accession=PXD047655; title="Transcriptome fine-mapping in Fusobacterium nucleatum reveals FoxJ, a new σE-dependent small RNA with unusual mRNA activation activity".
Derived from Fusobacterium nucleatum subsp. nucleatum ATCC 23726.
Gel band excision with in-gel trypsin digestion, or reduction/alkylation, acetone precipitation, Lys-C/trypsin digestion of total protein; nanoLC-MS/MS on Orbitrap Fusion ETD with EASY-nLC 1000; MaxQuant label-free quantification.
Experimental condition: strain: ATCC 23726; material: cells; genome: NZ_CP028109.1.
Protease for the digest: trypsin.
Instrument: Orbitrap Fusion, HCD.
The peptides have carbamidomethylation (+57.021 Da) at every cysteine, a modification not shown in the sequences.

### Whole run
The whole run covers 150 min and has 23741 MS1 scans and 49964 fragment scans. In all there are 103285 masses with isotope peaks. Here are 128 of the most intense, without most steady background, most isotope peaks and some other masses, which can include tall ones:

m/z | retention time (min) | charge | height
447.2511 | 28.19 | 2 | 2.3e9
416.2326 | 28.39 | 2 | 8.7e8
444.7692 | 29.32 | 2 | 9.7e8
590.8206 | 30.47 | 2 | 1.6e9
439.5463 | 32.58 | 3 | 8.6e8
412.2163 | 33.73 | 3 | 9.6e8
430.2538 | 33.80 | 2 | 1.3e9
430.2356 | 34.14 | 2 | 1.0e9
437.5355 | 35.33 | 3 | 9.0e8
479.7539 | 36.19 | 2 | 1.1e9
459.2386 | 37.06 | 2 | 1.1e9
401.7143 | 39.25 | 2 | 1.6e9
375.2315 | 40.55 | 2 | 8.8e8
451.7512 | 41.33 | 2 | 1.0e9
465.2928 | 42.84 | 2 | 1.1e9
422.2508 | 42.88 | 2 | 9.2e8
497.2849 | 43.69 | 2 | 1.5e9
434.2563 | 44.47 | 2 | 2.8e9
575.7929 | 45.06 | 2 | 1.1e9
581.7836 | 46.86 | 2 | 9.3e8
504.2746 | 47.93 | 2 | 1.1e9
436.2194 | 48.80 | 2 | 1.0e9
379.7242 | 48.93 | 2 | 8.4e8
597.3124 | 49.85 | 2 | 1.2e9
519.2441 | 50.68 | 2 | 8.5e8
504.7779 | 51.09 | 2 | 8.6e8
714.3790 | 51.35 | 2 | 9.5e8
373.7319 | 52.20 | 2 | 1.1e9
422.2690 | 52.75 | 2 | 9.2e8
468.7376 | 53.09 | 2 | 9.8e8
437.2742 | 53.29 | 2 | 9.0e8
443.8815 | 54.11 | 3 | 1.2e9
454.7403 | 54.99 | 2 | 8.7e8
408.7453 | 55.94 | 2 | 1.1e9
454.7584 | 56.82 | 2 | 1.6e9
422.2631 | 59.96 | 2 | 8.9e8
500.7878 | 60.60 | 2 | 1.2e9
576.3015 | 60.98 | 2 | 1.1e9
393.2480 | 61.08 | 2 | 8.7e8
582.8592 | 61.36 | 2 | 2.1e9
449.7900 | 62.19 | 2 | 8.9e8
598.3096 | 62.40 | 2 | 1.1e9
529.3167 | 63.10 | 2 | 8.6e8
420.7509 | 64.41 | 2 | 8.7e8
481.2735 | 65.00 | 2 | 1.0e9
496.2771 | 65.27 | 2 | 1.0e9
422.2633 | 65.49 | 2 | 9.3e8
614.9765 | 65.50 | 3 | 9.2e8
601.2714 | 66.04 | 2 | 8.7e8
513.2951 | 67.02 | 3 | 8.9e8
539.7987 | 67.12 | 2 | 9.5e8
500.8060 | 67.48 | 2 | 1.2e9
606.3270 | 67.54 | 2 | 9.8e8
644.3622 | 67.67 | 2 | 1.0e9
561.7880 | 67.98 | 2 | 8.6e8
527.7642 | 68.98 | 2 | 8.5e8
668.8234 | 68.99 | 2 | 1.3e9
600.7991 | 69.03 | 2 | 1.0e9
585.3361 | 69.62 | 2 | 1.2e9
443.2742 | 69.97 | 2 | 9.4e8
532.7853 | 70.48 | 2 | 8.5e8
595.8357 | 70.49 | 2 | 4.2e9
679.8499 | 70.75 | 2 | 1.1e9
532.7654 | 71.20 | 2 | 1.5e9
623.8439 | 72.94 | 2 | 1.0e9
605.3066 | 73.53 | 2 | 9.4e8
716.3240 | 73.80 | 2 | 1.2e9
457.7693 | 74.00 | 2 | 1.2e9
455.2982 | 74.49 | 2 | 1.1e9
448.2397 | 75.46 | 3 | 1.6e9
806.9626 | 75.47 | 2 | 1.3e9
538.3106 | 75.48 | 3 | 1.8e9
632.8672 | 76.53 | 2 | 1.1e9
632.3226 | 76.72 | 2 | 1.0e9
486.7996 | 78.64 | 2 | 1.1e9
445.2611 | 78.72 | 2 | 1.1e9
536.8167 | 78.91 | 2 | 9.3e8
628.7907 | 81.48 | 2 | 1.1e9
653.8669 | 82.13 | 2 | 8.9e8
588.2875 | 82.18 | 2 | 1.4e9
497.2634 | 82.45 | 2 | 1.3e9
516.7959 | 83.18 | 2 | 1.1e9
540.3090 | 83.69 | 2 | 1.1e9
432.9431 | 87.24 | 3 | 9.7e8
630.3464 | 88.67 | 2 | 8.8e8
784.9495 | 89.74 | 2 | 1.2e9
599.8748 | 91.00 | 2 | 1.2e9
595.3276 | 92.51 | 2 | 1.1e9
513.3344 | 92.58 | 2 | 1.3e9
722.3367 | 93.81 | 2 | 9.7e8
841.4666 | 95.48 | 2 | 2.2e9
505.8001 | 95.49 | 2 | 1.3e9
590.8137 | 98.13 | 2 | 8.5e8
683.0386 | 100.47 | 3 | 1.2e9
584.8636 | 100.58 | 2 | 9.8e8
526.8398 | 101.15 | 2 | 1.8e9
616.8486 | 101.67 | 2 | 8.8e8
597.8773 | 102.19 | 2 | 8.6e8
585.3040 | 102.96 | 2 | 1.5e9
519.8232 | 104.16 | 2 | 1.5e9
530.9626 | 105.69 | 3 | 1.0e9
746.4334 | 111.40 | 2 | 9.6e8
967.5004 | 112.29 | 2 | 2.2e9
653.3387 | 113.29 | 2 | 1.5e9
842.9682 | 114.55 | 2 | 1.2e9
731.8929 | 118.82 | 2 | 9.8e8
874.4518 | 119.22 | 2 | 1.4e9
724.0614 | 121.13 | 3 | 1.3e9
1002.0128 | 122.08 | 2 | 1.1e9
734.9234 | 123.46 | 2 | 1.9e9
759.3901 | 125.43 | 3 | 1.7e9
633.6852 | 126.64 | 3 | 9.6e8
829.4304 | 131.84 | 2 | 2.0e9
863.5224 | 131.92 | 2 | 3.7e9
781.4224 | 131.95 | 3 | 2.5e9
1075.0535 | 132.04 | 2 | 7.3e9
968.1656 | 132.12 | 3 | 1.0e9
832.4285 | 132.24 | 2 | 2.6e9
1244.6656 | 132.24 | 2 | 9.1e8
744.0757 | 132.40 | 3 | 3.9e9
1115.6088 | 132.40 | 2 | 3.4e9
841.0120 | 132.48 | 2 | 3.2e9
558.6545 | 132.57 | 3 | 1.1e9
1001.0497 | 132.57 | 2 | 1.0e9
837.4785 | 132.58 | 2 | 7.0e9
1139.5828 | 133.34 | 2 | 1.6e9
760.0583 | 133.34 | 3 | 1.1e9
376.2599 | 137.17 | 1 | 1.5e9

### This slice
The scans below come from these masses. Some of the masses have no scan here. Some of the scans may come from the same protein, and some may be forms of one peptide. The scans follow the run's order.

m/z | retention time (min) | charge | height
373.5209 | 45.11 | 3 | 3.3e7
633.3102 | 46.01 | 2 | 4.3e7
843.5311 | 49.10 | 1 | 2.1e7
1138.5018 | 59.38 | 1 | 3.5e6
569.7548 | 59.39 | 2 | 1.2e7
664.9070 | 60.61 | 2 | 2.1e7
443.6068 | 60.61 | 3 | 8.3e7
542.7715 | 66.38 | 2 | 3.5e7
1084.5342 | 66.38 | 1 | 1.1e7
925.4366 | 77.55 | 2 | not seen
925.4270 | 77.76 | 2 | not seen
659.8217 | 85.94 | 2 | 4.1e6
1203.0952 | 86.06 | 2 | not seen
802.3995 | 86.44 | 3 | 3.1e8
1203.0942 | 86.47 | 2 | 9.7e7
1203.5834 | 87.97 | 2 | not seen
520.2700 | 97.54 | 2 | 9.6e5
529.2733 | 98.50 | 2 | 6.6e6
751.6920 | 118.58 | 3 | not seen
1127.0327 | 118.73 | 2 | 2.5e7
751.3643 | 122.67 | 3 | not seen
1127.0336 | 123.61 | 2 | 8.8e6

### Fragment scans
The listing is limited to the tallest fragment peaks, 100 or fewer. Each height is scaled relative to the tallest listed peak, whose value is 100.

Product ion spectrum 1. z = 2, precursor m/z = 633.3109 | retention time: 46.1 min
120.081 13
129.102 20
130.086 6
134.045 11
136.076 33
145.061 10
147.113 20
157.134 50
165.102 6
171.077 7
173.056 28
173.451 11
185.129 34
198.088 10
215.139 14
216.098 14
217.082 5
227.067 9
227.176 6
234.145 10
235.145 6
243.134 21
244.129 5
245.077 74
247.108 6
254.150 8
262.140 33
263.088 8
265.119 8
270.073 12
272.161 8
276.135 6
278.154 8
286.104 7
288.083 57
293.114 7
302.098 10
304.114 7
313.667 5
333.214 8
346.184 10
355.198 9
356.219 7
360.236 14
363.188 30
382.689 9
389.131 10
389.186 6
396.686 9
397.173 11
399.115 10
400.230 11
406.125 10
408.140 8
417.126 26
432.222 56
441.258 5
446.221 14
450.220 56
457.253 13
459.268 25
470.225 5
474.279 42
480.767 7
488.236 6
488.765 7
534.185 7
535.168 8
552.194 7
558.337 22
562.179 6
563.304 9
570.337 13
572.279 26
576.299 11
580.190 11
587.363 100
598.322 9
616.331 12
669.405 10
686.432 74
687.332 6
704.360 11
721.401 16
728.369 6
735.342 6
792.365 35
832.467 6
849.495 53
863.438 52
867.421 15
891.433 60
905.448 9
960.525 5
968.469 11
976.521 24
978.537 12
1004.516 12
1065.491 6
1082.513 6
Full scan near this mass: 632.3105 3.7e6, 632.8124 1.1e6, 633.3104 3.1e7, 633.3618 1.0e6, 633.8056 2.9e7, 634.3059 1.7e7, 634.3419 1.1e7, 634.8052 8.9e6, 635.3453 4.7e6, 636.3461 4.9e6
Interpreted peaks:
ion	m/z
y(1) +K	147.113
y(3) +GR	360.236
y(4) +N	474.279
y(5) +L	587.363
y(6) +V	686.432
y(7) +Y	849.495
y(8) +E	978.537
b(2) +DG	173.056
b(3) +D	288.083
b(4) +E	417.126
b(5) +Y	580.190
y(1)-18	129.102
y(1)-17	130.086
y(4)-17	457.253
y(5)-17	570.337
y(6)-17	669.405
y(7)-17	832.467
y(8)-18	960.525
y(8)-18^2	480.767
b(3)-18	270.073
b(4)-18	399.115
b(5)-18	562.179
a(2)	145.061
a(4)	389.131
a(5)	552.194
internal GDE	302.098
internal DEY	408.140
internal LNGR	441.258
imm Y	136.076
Putative peptide: DGDEYVLNGRK - 0.99
Protein: Acyl-CoA dehydrogenase, C-terminal domain protein (acdA, D5REL3)
Probable co-eluting peptide: RKDGDYGVIED, 2+, precursor 633.80. Ions: y(1) 134.045, y(2) 263.088, b(3) 400.230, b(5) 572.279, b(6) 735.342, b(7) 792.365, b(8) 891.433, b(9) 1004.516

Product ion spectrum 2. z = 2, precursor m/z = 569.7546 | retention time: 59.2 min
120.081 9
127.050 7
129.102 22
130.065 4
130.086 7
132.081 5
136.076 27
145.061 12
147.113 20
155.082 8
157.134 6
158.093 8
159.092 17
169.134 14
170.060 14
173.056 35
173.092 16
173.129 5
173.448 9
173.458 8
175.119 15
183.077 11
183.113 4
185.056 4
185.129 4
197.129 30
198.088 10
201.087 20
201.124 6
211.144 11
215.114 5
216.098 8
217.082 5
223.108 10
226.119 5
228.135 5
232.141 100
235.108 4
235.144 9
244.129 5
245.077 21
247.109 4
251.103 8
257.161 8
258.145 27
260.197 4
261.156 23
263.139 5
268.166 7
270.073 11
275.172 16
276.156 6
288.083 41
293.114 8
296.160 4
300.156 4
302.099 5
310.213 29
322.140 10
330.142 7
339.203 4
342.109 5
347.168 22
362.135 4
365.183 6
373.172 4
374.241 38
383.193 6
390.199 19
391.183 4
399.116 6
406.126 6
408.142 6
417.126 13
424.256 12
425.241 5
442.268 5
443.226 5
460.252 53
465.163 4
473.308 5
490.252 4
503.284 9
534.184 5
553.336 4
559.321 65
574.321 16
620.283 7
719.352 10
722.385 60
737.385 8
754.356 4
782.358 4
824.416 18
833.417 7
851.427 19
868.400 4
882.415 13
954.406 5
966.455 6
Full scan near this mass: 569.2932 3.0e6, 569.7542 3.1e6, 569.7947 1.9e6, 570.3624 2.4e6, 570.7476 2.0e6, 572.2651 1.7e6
Relative to scan 1, the neutral mass is about 127.11 Da lighter. Recurring here: that scan's b(2), b(3) and b(4). Shifted by that mass: that scan's y(4) to 347.168 (y(3) here), y(5) to 460.252 (y(4) here), y(6) to 559.321 (y(5) here), y(7) to 722.385 (y(6) here), y(8) to 851.427 (y(7) here).
Interpreted peaks:
ion	m/z
y(1) +R	175.119
y(2) +G	232.141
y(3) +N(+0.98)	347.168
y(4) +L	460.252
y(5) +V	559.321
y(6) +Y	722.385
y(7) +E	851.427
y(8) +D	966.455
b(2) +DG	173.056
b(3) +D	288.083
b(4) +E	417.126
y(1)-17	158.093
y(2)-17	215.114
y(3)-17	330.142
y(4)-17	443.226
y(7)-18	833.417
b(3)-18	270.073
b(4)-18	399.116
a(2)	145.061
internal DE-28	217.082
internal YV-28	235.144
internal DE	245.077
internal YV	263.139
internal EY	293.114
internal GDE	302.099
internal DEY	408.142
internal GDEY	465.163
imm Y	136.076
Putative peptide: DGDEYVLN(+0.98)GR - 0.99
Protein: Acyl-CoA dehydrogenase, C-terminal domain protein (acdA, D5REL3)

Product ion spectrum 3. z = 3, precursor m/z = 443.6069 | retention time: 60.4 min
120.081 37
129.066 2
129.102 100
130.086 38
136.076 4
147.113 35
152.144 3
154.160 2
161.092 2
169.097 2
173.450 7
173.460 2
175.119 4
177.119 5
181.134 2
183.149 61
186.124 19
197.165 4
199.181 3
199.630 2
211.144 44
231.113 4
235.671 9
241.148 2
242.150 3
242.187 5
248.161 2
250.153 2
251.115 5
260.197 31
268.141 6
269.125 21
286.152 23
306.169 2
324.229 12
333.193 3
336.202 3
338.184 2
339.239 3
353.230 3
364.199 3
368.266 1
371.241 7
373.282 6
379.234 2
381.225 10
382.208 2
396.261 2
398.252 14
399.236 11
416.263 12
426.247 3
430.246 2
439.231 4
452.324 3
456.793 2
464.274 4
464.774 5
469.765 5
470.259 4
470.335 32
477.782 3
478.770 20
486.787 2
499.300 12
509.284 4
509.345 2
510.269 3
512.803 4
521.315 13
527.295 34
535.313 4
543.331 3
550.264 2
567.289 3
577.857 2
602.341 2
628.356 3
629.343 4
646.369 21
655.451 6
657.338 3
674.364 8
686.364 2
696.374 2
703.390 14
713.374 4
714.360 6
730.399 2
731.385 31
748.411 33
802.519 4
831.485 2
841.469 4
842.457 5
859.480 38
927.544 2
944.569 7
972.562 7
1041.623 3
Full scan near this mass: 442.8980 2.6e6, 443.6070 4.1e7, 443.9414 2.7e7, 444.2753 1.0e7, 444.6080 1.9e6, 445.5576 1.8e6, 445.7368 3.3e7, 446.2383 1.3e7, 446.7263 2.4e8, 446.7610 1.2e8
Interpreted peaks:
ion	m/z
y(1) +K	147.113
y(2) +I	260.197
y(3) +I	373.282
y(4) +P	470.335
y(4)^2	235.671
y(6) +GK	655.451
y(7) +F	802.519
b(2) +ER	286.152
b(3) +I	399.236
b(4) +Q	527.295
b(5) +F	674.364
b(6) +G	731.385
b(7) +K	859.480
b(7)^2	430.246
b(8)^2 +P	478.770
b(9)^2 +I	535.313
y(1)-18	129.102
y(1)-17	130.086
y(2)-18	242.187
y(4)-18	452.324
b(2)-18	268.141
b(2)-17	269.125
b(3)-18	381.225
b(3)-17	382.208
b(4)-18	509.284
b(4)-17	510.269
b(5)-17	657.338
b(6)-18	713.374
b(6)-17	714.360
b(7)-18	841.469
b(7)-17	842.457
b(8)-18^2	469.765
b(8)-17^2	470.259
a(3)	371.241
a(4)	499.300
a(5)	646.369
a(6)	703.390
a(7)	831.485
internal PI-28	183.149
internal GK	186.124
internal PI	211.144
internal IQ	242.150
internal PII	324.229
internal FGK	333.193
internal KPI	339.239
internal GKPI	396.261
internal RIQ	398.252
imm F	120.081
Putative peptide: ERIQFGKPIIK - 0.99
Protein: Acyl-CoA dehydrogenase, C-terminal domain protein (acdA, D5REL3)

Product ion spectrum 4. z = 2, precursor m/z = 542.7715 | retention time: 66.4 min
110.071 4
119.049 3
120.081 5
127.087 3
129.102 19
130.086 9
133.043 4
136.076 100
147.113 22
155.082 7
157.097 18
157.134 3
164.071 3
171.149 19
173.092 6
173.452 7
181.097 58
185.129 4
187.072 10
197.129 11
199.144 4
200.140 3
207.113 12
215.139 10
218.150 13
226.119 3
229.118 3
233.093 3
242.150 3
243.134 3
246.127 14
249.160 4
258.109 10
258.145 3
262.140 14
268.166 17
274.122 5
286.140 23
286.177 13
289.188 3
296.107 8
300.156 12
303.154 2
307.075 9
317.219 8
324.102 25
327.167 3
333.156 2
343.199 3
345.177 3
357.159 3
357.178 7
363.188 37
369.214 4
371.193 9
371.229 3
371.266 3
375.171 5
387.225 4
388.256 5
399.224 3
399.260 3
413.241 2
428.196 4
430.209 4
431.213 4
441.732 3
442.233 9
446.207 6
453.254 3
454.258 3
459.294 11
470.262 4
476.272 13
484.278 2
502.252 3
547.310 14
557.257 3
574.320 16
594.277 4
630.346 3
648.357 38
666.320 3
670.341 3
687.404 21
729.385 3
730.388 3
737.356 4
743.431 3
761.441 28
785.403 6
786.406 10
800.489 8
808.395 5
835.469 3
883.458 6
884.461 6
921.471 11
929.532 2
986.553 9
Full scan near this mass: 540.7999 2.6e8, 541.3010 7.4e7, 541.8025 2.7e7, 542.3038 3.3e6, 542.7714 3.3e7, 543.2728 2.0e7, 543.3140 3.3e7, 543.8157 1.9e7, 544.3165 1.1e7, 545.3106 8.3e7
Interpreted peaks:
ion	m/z
y(1) +K	147.113
y(2) +D	262.140
y(3) +T	363.188
y(4) +I	476.272
y(5) +A	547.310
y(6) +T	648.357
y(7) +I	761.441
y(8) +C	921.471
b(2) +YC	324.102
y(1)-18	129.102
y(1)-17	130.086
y(3)-18	345.177
y(6)-18	630.346
y(7)-18	743.431
a(2)	296.107
internal ITA-18	268.166
internal ITA	286.177
internal CIT-18	357.159
internal CIT	375.171
internal TAIT	387.225
internal ITAI	399.260
internal CITA	446.207
imm C(cam)	133.043
imm Y	136.076
Putative peptide: YCITAITDK - 0.99
Protein: Acyl-CoA dehydrogenase, C-terminal domain protein (acdA, D5REL3)

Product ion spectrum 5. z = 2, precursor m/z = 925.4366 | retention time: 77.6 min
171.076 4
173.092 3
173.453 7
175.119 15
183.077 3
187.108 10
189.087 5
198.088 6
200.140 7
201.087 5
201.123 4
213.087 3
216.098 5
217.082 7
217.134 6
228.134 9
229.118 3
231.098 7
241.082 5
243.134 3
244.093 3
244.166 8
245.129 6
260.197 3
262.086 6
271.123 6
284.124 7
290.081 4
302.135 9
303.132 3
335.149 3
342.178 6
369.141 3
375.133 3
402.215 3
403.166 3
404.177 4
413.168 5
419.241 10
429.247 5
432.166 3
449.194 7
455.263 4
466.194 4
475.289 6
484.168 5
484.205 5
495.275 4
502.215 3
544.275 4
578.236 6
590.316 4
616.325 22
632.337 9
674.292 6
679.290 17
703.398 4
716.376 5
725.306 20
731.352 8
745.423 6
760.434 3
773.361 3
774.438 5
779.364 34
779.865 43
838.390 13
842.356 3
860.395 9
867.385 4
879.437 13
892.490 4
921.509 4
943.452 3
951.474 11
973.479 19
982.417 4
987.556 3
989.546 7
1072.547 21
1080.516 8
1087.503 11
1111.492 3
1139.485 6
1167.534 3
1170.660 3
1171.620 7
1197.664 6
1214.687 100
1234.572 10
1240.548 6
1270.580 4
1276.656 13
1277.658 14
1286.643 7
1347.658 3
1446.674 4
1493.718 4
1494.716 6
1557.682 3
Interpreted peaks:
ion	m/z
y(2) +PA	187.108
y(5) +CRI	616.325
y(6) +D	731.352
y(7) +E	860.395
y(8) +L	973.479
y(9) +V	1072.547
y(10) +V	1171.620
y(11) +D	1286.643
y(12) +C	1446.674
b(2) +TS	189.087
b(3) +N	303.132
b(4) +T	404.177
b(2)-18	171.076
Putative peptide: TSNTCDVVLEDCRIPA - 0.90
Protein: Acyl-CoA dehydrogenase, C-terminal domain protein (acdA, D5REL3)

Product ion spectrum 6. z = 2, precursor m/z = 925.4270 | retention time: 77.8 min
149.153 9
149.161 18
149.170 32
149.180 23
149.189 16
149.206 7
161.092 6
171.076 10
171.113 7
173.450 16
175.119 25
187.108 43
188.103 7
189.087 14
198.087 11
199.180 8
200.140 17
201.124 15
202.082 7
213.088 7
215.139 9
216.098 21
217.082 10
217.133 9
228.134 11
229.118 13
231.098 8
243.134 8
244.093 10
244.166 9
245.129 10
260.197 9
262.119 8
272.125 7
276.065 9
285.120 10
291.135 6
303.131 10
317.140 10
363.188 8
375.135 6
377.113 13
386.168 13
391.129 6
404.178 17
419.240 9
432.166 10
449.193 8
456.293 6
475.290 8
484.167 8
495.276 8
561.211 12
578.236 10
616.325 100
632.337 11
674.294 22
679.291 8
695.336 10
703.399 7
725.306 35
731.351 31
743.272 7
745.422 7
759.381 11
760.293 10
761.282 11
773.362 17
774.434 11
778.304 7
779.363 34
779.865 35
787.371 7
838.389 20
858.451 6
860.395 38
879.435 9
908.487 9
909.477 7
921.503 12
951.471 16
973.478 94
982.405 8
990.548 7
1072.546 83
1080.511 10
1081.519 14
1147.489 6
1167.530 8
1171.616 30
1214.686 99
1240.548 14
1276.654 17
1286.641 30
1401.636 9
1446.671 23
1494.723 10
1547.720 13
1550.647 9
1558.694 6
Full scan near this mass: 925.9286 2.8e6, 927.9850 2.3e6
The same precursor as scan 5 and at about the same time. Shared peaks include that scan's y(5), y(6), y(7), y(8), y(9), y(10), y(11) and y(12).
Interpreted peaks:
ion	m/z
y(2) +PA	187.108
y(4) +RI	456.293
y(5) +C	616.325
y(6) +D	731.351
y(7) +E	860.395
y(8) +L	973.478
y(9) +V	1072.546
y(10) +V	1171.616
y(11) +D	1286.641
y(12) +C	1446.671
y(13) +T	1547.720
b(2) +TS	189.087
b(3) +N	303.131
b(4) +T	404.178
b(7) +CDV	778.304
b(13)	1550.647
b(2)-18	171.076
b(3)-18	285.120
b(4)-18	386.168
b(7)-18	760.293
b(7)-17	761.282
a(2)	161.092
internal CDV	375.135
internal TCD	377.113
internal DCR	432.166
internal EDCR	561.211
Putative peptide: TSNTCDVVLEDCRIPA - 0.99
Protein: Acyl-CoA dehydrogenase, C-terminal domain protein (acdA, D5REL3)

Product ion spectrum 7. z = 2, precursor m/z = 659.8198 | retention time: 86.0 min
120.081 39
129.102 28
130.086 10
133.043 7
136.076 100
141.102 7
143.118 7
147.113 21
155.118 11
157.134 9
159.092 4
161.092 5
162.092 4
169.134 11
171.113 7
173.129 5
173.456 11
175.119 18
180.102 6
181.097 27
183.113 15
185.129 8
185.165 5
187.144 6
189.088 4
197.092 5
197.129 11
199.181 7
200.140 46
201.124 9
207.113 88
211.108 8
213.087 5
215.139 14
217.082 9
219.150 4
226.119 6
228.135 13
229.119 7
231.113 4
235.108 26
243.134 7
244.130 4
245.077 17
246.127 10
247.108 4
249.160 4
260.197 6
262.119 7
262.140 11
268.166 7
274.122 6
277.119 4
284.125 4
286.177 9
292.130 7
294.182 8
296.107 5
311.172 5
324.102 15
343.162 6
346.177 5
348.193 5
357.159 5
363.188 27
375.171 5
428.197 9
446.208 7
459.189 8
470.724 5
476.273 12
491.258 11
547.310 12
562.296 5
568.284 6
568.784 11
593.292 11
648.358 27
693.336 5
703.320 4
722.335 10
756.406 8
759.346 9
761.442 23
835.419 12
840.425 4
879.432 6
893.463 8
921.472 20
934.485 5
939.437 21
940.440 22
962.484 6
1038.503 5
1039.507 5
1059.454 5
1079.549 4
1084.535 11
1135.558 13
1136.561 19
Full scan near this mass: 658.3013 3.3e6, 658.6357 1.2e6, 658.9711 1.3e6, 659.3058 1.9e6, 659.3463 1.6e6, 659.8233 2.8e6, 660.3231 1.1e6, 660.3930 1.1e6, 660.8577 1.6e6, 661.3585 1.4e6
Relative to scan 4, this peptide measures about 234.10 Da heavier. Shared peaks include scan 4's y(1), y(2), y(3), y(4), y(5), y(6), y(7) and y(8).
Interpreted peaks:
ion	m/z
y(1) +K	147.113
y(2) +D	262.140
y(3) +T	363.188
y(4) +I	476.273
y(5) +A	547.310
y(6) +T	648.358
y(7) +I	761.442
y(8) +C	921.472
y(9) +Y	1084.535
b(2) +SF	235.108
y(1)-18	129.102
y(1)-17	130.086
y(2)-18	244.130
a(2)	207.113
internal ITA-18	268.166
internal ITA	286.177
internal CIT-18	357.159
internal CIT	375.171
internal CITA	446.208
imm F	120.081
imm C(cam)	133.043
imm Y	136.076
Putative peptide: SFYCITAITDK - 0.99
Protein: Acyl-CoA dehydrogenase, C-terminal domain protein (acdA, D5REL3)

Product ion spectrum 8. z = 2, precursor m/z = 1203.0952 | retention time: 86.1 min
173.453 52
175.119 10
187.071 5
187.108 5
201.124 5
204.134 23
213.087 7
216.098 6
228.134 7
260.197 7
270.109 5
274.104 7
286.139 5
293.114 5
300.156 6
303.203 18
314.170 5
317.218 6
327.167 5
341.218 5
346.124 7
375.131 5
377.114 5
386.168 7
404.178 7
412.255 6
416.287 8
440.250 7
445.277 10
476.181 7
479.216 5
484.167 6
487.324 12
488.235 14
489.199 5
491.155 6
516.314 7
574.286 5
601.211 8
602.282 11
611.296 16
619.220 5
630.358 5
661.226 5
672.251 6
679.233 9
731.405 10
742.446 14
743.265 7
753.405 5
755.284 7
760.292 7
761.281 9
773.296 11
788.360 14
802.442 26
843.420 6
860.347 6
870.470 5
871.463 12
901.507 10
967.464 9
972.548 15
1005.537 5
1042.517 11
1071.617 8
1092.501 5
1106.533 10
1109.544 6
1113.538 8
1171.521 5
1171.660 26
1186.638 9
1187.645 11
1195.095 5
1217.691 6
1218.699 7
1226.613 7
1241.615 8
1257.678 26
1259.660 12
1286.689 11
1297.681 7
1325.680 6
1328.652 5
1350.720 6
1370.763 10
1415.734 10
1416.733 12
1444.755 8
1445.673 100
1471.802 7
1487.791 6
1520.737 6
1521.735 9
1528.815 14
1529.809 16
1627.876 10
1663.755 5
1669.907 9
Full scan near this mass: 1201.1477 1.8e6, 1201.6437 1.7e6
Against scan 5, this peptide measures about 555.32 Da heavier. Shared peaks include scan 5's b(4). Shifted by that mass: scan 5's y(5) to 1171.660 (y(11) here), y(6) to 1286.689 (y(12) here), y(7) to 1415.734 (y(13) here), y(8) to 1528.815 (y(14) here), y(9) to 1627.876 (y(15) here).
Interpreted peaks:
ion	m/z
y(2) +GK	204.134
y(3) +V	303.203
y(4) +L	416.287
y(5) +A	487.324
y(8) +PAS	742.446
y(11) +CRI	1171.660
y(12) +D	1286.689
y(13) +E	1415.734
y(14) +L	1528.815
y(15) +V	1627.876
b(4)	404.178
b(6) +CD	679.233
b(14)	1663.755
y(2)-17	187.108
b(4)-18	386.168
b(6)-18	661.226
b(7)-18	760.292
b(7)-17	761.281
b(8)-17	860.347
internal DVV	314.170
internal PASA	327.167
internal ALVG	341.218
internal CDV	375.131
internal TCD	377.114
internal PASAL	440.250
internal TCDV	476.181
internal NTCD	491.155
y(13) isotope	1416.733
y(14) isotope	1529.809
Putative peptide: TSNTCDVVLEDCRIPASALVGK - 0.99
Protein: Acyl-CoA dehydrogenase, C-terminal domain protein (acdA, D5REL3)

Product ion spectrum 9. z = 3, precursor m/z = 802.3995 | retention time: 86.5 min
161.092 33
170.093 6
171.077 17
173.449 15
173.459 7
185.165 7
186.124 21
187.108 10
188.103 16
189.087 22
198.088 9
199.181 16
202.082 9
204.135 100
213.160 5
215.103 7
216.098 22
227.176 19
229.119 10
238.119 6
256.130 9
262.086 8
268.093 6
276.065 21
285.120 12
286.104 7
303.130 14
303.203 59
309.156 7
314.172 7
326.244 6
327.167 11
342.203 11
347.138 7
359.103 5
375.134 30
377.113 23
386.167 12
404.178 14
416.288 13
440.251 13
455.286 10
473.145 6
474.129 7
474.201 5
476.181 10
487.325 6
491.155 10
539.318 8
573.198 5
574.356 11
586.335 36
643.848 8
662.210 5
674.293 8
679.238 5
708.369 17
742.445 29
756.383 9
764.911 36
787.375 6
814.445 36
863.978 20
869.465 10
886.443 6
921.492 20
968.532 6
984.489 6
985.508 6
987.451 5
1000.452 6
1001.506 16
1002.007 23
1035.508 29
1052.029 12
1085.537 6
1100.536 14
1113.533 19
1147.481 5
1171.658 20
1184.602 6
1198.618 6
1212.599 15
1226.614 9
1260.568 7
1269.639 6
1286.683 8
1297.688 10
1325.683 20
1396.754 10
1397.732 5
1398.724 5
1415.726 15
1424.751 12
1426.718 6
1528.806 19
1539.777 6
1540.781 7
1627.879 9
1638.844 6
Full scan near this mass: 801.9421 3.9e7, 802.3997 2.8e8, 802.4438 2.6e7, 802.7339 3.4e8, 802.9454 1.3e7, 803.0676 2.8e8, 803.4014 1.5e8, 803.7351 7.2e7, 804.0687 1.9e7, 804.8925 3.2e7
The same neutral mass as scan 8, in a different charge state and at about the same time. Recurring here: that scan's y(4), y(5), y(8), y(11), y(12), y(13), y(14) and y(15).
Interpreted peaks:
ion	m/z
y(2) +GK	204.135
y(3) +V	303.203
y(4) +L	416.288
y(5) +A	487.325
y(6) +S	574.356
y(8) +PA	742.445
y(11) +CRI	1171.658
y(11)^2	586.335
y(12) +D	1286.683
y(12)^2	643.848
y(13) +E	1415.726
y(13)^2	708.369
y(14) +L	1528.806
y(14)^2	764.911
y(15) +V	1627.879
y(15)^2	814.445
y(16)^2 +V	863.978
y(17)^2 +D	921.492
y(18)^2 +C	1001.506
y(19)^2 +T	1052.029
b(2) +TS	189.087
b(3) +N	303.130
b(4) +T	404.178
b(6) +CD	679.238
y(2)-18	186.124
y(2)-17	187.108
y(13)-18	1397.732
y(20)-17^2	1100.536
b(2)-18	171.077
b(3)-18	285.120
b(3)-17	286.104
b(4)-18	386.167
b(6)-17	662.210
a(2)	161.092
internal VL-28	185.165
internal NT-28	188.103
internal NT-18	198.088
internal SN	202.082
internal VL	213.160
internal DV	215.103
internal NT	216.098
internal PAS-18	238.119
internal PAS	256.130
internal TC	262.086
internal CD	276.065
internal DVV	314.172
internal PASA	327.167
internal VLE	342.203
internal TCD-18	359.103
internal CDV	375.134
internal TCD	377.113
internal PASAL	440.251
internal CDVV	474.201
internal TCDV	476.181
internal NTCD	491.155
internal PASALV	539.318
y(18)^2 isotope	1002.007
y(13)-18 isotope	1398.724
Putative peptide: TSNTCDVVLEDCRIPASALVGK - 0.99
Protein: Acyl-CoA dehydrogenase, C-terminal domain protein (acdA, D5REL3)

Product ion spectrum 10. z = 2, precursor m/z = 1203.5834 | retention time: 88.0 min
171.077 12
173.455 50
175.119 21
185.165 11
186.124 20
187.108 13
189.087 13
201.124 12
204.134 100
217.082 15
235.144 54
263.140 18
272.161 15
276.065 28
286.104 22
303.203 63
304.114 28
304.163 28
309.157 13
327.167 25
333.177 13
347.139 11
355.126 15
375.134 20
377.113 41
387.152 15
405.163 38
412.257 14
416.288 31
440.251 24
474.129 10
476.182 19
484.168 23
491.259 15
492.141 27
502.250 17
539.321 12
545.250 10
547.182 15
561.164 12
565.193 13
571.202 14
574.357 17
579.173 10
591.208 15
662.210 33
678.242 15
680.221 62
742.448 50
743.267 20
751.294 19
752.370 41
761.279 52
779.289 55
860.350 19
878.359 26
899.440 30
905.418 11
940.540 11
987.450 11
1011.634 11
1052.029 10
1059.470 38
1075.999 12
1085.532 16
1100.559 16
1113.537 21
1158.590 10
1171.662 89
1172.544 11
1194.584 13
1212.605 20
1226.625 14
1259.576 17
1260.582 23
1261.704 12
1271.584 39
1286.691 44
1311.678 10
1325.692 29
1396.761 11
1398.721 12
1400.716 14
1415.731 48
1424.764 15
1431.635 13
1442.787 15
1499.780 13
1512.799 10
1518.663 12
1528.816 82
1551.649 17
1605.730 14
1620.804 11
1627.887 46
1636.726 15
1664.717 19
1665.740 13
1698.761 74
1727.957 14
Compared with scan 9, this peptide measures about 0.98 Da heavier. The peaks in common include scan 9's y(6), y(8), y(11), y(12), y(13), y(14), y(15) and y(19)^2. Moved by the same mass: scan 9's b(3) to 304.114, b(4) to 405.163, b(6) to 680.221.
Interpreted peaks:
ion	m/z
y(2) +GK	204.134
y(3) +V	303.203
y(4) +L	416.288
y(6) +SA	574.357
y(8) +PA	742.448
y(10) +RI	1011.634
y(11) +C	1171.662
y(12) +D	1286.691
y(13) +E	1415.731
y(14) +L	1528.816
y(15) +V	1627.887
y(19)^2	1052.029
b(2) +TS	189.087
b(3) +N(+0.98)	304.114
b(4) +T	405.163
b(5) +C	565.193
b(6) +D	680.221
b(7) +V	779.289
b(8) +V	878.359
b(13)	1551.649
b(14) +I	1664.717
y(2)-18	186.124
y(2)-17	187.108
b(2)-18	171.077
b(3)-18	286.104
b(4)-18	387.152
b(5)-18	547.182
b(6)-18	662.210
b(7)-18	761.279
b(8)-18	860.350
a(7)	751.294
a(14)	1636.726
precursor-18^2	1194.584
internal N(+0.98)T	217.082
internal SAL	272.161
internal CD	276.065
internal PASA	327.167
internal CDV	375.134
internal N(+0.98)TC	377.113
internal PASAL	440.251
internal TCDV	476.182
internal N(+0.98)TCD	492.141
internal PASALV	539.321
internal DCRI	545.250
Putative peptide: TSN(+0.98)TCDVVLEDCRIPASALVGK - 0.99
Protein: Acyl-CoA dehydrogenase, C-terminal domain protein (acdA, D5REL3)

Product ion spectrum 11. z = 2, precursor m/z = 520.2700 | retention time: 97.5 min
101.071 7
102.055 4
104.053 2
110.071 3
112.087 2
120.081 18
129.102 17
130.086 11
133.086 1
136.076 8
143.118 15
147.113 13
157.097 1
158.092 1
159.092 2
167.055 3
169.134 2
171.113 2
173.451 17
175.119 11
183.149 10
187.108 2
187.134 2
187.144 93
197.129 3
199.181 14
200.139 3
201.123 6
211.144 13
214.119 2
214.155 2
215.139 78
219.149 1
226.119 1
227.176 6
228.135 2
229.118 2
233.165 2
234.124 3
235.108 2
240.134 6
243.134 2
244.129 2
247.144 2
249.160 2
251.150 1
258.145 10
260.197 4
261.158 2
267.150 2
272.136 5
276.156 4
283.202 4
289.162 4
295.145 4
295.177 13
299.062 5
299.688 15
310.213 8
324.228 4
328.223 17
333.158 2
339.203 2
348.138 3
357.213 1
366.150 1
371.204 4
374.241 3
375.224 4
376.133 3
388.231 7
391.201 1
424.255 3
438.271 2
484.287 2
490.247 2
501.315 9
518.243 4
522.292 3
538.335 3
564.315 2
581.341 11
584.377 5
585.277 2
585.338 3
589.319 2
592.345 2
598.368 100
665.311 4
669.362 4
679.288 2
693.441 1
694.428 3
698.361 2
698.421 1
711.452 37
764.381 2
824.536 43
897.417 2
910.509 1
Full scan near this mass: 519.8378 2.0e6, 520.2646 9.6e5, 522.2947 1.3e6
Interpreted peaks:
ion	m/z
y(1) +K	147.113
y(2) +E	276.156
y(3) +V	375.224
y(4) +F	522.292
y(5) +F	669.362
b(2) +GI	171.113
b(3) +S(-18.01)	240.134
b(5) +MF	518.243
b(6) +F	665.311
b(7) +V	764.381
y(1)-18	129.102
y(1)-17	130.086
y(2)-18	258.145
y(3)-18	357.213
a(2)	143.118
a(5)	490.247
imm E	102.055
imm M	104.053
imm F	120.081
Putative peptide: GIS(-18.01)MFFVEK - 0.40; or none of these - 0.60
Protein: Acyl-CoA dehydrogenase, C-terminal domain protein (acdA, D5REL3), if the peptide is right

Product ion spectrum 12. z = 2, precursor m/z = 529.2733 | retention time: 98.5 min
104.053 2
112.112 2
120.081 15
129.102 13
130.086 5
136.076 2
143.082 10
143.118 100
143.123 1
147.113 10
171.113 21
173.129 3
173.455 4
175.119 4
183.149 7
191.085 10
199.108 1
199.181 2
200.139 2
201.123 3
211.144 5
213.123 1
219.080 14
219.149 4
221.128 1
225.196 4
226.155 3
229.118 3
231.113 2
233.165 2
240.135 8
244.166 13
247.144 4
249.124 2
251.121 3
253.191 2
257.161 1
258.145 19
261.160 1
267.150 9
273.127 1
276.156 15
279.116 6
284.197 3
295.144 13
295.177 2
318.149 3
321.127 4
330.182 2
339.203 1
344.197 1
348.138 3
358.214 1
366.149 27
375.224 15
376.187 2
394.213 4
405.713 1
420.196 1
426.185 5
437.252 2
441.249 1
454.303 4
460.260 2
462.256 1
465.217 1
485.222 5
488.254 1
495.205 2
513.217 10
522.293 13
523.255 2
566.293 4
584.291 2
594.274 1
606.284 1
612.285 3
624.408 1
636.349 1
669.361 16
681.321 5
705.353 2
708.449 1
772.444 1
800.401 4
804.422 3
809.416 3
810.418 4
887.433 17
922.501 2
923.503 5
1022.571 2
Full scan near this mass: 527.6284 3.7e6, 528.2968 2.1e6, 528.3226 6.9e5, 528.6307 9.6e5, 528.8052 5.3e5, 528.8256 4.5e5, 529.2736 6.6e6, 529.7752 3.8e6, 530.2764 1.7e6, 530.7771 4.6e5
Interpreted peaks:
ion	m/z
y(1) +K	147.113
y(2) +E	276.156
y(3) +V	375.224
y(4) +F	522.293
y(5) +F	669.361
y(6) +M	800.401
y(7) +S	887.433
b(2) +GI	171.113
b(3) +S	258.145
y(1)-18	129.102
y(1)-17	130.086
b(3)-18	240.135
a(2)	143.118
internal IS-28	173.129
internal SM-28	191.085
internal IS	201.123
internal SM	219.080
internal FV-28	219.149
internal VE	229.118
internal FV	247.144
internal MF-28	251.121
internal FF-28	267.150
internal MF	279.116
internal FF	295.144
internal SMF-18	348.138
internal SMF	366.149
internal FVE	376.187
internal FFV	394.213
internal MFF	426.185
internal SMFF	513.217
internal FFVE	523.255
imm M	104.053
imm F	120.081
Putative peptide: GISMFFVEK - 0.99
Protein: Acyl-CoA dehydrogenase, C-terminal domain protein (acdA, D5REL3)
Probable co-eluting peptide: IGIM(+15.99)GIPIPK, 2+, precursor 527.82. Ions: y(2) 244.166, b(3) 284.197, y(4) 454.303, b(5) 488.254, y(6) 624.408

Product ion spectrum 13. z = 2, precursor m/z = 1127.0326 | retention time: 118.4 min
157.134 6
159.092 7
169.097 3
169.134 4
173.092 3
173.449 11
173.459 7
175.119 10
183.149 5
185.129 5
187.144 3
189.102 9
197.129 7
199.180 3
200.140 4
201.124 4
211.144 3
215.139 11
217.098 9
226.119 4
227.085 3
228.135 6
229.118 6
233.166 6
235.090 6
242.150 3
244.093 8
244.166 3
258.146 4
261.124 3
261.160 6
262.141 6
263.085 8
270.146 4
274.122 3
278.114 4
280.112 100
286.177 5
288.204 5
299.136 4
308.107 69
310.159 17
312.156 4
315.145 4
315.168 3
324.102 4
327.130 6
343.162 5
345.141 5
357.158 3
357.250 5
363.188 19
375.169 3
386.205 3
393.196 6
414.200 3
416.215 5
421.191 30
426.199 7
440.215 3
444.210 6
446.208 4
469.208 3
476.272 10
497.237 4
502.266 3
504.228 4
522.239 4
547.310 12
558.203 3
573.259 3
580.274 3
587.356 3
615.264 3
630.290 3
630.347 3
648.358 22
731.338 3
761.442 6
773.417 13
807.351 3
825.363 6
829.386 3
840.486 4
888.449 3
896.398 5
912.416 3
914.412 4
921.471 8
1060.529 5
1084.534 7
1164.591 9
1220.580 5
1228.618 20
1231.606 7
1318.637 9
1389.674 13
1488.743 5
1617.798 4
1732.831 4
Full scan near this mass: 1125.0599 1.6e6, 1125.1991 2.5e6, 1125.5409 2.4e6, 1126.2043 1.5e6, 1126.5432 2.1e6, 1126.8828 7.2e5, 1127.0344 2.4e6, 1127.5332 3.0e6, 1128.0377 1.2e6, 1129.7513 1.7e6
Relative to scan 7, the neutral mass is about 934.43 Da heavier. The peaks in common include that scan's y(2), y(3), y(4), y(5), y(6), y(7), y(8) and y(9).
Interpreted peaks:
ion	m/z
y(2) +DK	262.141
y(3) +T	363.188
y(4) +I	476.272
y(5) +A	547.310
y(6) +T	648.358
y(7) +I	761.442
y(8) +C	921.471
y(9) +Y	1084.534
y(10) +F	1231.606
y(11) +S	1318.637
y(12) +A	1389.674
y(13) +V	1488.743
b(2) +CF	308.107
b(3) +I	421.191
b(4) +T	522.239
y(6)-18	630.347
b(4)-18	504.228
a(2)	280.112
a(3)	393.196
internal AI-28	157.134
internal TA	173.092
internal AI	185.129
internal IT-28	187.144
internal IT-18	197.129
internal IT	215.139
internal GAV	228.135
internal FI-28	233.166
internal AVA	242.150
internal N(+0.98)GA	244.093
internal VAS	258.146
internal FI	261.160
internal CI	274.122
internal ITA	286.177
internal YC	324.102
internal N(+0.98)GAV	343.162
internal TN(+0.98)GA	345.141
internal CIT-18	357.158
internal CIT	375.169
internal CITA	446.208
internal ASFY	469.208
internal SFYC	558.203
Putative peptide: CFITN(+0.98)GAVASFYCITAITDK - 0.90
Protein: Acyl-CoA dehydrogenase, C-terminal domain protein (acdA, D5REL3)

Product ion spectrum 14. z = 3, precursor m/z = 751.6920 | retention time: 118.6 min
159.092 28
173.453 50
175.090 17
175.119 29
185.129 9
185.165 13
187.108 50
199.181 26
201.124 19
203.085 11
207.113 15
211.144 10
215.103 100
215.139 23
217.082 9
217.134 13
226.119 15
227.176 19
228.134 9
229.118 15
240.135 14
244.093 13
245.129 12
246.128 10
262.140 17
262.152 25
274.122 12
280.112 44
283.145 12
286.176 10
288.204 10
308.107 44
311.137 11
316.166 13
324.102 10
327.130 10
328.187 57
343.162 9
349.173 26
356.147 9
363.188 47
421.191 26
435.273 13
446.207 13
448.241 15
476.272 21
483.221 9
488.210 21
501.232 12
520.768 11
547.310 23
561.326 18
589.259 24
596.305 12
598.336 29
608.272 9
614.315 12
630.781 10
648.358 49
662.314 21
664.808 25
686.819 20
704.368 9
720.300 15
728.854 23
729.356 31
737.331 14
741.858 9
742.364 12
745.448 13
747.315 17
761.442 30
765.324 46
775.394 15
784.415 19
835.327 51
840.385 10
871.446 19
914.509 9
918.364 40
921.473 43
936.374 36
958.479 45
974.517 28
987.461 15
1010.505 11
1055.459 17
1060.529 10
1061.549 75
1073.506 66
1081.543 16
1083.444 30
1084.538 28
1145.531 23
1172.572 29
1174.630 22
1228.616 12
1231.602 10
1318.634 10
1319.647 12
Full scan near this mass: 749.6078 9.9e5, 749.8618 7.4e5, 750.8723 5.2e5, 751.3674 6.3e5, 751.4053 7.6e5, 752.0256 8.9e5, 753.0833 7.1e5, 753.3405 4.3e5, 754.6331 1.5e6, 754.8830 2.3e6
Same neutral mass as scan 13, at another charge and at about the same time. The peaks in common include that scan's y(4), y(5), y(6), y(7), y(8), y(9), y(10) and y(11).
Interpreted peaks:
ion	m/z
y(2) +DK	262.140
y(3) +T	363.188
y(4) +I	476.272
y(5) +A	547.310
y(6) +T	648.358
y(7) +I	761.442
y(8) +C	921.473
y(9) +Y	1084.538
y(10) +F	1231.602
y(11) +S	1318.634
b(2) +CF	308.107
b(3) +I	421.191
b(7)	765.324
y(6)-17^2	316.166
b(7)-18	747.315
a(2)	280.112
a(7)	737.331
internal GAV	228.134
internal N(+0.98)GA	244.093
internal ITA	286.176
internal N(+0.98)GAV	343.162
internal CITA	446.207
y(11) isotope	1319.647
Putative peptide: CFITN(+0.98)GAVASFYCITAITDK - 0.95
Protein: Acyl-CoA dehydrogenase, C-terminal domain protein (acdA, D5REL3)

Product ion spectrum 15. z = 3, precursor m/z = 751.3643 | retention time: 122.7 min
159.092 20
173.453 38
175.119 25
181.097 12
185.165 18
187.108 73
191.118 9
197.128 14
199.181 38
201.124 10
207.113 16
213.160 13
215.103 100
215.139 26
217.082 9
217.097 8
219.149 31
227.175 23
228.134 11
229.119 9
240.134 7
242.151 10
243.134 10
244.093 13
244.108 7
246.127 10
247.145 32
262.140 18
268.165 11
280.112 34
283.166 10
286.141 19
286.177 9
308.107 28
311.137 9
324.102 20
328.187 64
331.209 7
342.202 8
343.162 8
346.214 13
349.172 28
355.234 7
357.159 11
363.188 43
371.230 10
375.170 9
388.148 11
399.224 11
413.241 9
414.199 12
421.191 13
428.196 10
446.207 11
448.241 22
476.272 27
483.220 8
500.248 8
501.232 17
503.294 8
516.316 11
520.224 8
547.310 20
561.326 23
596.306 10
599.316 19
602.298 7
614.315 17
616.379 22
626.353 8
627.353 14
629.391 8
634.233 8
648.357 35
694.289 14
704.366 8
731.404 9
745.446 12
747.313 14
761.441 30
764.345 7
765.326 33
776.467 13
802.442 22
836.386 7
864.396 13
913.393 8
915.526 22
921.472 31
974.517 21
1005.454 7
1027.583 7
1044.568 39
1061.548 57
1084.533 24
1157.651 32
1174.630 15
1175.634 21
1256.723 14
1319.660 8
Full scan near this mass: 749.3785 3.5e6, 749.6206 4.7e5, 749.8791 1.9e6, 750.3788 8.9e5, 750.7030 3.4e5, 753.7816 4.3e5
Relative to scan 13, this peptide measures about 0.98 Da lighter. Recurring here: scan 13's y(2), y(3), y(4), y(5), y(6), y(7), y(8) and y(9).
Interpreted peaks:
ion	m/z
y(2) +DK	262.140
y(3) +T	363.188
y(4) +I	476.272
y(5) +A	547.310
y(6) +T	648.357
y(7) +I	761.441
y(8) +C	921.472
y(9) +Y	1084.533
b(2) +CF	308.107
b(3) +I	421.191
b(7)	764.345
b(7)-17	747.313
a(2)	280.112
Putative peptide: CFITNGAVASFYCITAITDK - 0.99
Protein: Acyl-CoA dehydrogenase, C-terminal domain protein (acdA, D5REL3)

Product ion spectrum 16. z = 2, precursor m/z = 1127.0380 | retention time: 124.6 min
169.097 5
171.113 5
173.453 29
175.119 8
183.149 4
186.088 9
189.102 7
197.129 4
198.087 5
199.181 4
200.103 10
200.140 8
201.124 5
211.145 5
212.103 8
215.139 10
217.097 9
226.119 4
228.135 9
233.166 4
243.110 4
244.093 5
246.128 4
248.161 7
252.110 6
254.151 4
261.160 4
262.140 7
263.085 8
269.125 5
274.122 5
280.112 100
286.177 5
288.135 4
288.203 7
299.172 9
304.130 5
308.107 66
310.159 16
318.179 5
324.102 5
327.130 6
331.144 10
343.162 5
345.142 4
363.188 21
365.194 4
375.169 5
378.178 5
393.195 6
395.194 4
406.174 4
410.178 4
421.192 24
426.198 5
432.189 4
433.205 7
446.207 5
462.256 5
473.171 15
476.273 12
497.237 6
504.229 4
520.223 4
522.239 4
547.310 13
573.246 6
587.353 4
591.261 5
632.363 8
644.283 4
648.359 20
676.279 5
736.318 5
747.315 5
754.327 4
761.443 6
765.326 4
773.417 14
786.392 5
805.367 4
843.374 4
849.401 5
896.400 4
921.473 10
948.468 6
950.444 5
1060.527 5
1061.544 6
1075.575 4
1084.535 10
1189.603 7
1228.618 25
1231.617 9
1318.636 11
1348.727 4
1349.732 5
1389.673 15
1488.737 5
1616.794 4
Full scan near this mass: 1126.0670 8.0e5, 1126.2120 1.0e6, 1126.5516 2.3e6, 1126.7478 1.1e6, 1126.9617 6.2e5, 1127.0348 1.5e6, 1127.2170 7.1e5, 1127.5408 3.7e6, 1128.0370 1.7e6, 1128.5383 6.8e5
Same neutral mass as scan 14, at another charge, but 6 min later. The peaks in common include that scan's y(3), y(4), y(5), y(6), y(7), y(8), y(9) and y(11).
Interpreted peaks:
ion	m/z
y(2) +DK	262.140
y(3) +T	363.188
y(4) +I	476.273
y(5) +A	547.310
y(6) +T	648.359
y(7) +I	761.443
y(8) +C	921.473
y(9) +Y	1084.535
y(11) +SF	1318.636
y(12) +A	1389.673
y(13) +V	1488.737
y(15) +GA	1616.794
b(2) +CF	308.107
b(3) +I	421.192
b(4) +T	522.239
b(7) +N(+0.98)GA	765.326
b(4)-18	504.229
b(6)-18	676.279
b(7)-18	747.315
a(2)	280.112
a(3)	393.195
internal AV	171.113
internal IT-18	197.129
internal IT	215.139
internal GAV	228.135
internal FI-28	233.166
internal N(+0.98)GA	244.093
internal CI-28	246.128
internal FI	261.160
internal CI	274.122
internal ITA	286.177
internal GAVA	299.172
internal YC	324.102
internal N(+0.98)GAV	343.162
internal TN(+0.98)GA	345.142
internal CIT	375.169
internal CITA	446.207
Putative peptide: CFITN(+0.98)GAVASFYCITAITDK - 0.80; or CFITNGAVASFYCITAITDK picked at isotope +1 - 0.15
The extra dalton could be deamidation or an isotope peak.
Protein: Acyl-CoA dehydrogenase, C-terminal domain protein (acdA, D5REL3)

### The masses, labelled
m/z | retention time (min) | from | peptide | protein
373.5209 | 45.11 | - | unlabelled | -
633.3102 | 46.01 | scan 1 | DGDEYVLNGRK | acdA
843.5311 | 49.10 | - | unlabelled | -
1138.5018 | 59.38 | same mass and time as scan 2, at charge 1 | DGDEYVLN(+0.98)GR | acdA
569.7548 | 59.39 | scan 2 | DGDEYVLN(+0.98)GR | acdA
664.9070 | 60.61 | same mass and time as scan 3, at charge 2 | ERIQFGKPIIK | acdA
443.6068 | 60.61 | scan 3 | ERIQFGKPIIK | acdA
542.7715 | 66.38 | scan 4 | YCITAITDK | acdA
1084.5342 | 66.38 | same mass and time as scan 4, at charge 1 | YCITAITDK | acdA
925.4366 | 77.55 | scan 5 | TSNTCDVVLEDCRIPA | acdA
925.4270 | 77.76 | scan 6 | TSNTCDVVLEDCRIPA | acdA
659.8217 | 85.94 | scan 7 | SFYCITAITDK | acdA
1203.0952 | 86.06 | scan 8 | TSNTCDVVLEDCRIPASALVGK | acdA
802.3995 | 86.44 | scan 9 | TSNTCDVVLEDCRIPASALVGK | acdA
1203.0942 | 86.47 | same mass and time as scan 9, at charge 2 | TSNTCDVVLEDCRIPASALVGK | acdA
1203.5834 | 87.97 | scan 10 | TSN(+0.98)TCDVVLEDCRIPASALVGK | acdA
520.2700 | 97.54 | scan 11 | GIS(-18.01)MFFVEK (only a guess) | acdA, if the peptide is right
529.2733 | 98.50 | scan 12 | GISMFFVEK | acdA
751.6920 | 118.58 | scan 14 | CFITN(+0.98)GAVASFYCITAITDK | acdA
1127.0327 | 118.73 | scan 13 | CFITN(+0.98)GAVASFYCITAITDK | acdA
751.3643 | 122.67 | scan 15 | CFITNGAVASFYCITAITDK | acdA
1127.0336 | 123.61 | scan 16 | CFITN(+0.98)GAVASFYCITAITDK (uncertain) | acdA

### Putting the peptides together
- Scans 1, 2, 3, 4, 5, 6, 7, 8, 9, 10, 12, 13, 14, 15 and 16: 9 peptides of Acyl-CoA dehydrogenase, C-terminal domain protein (acdA, D5REL3). These scans cover residues 142-172, 178-186, 204-225 and 265-275 of its 378 residues. Scan 11 may belong here too.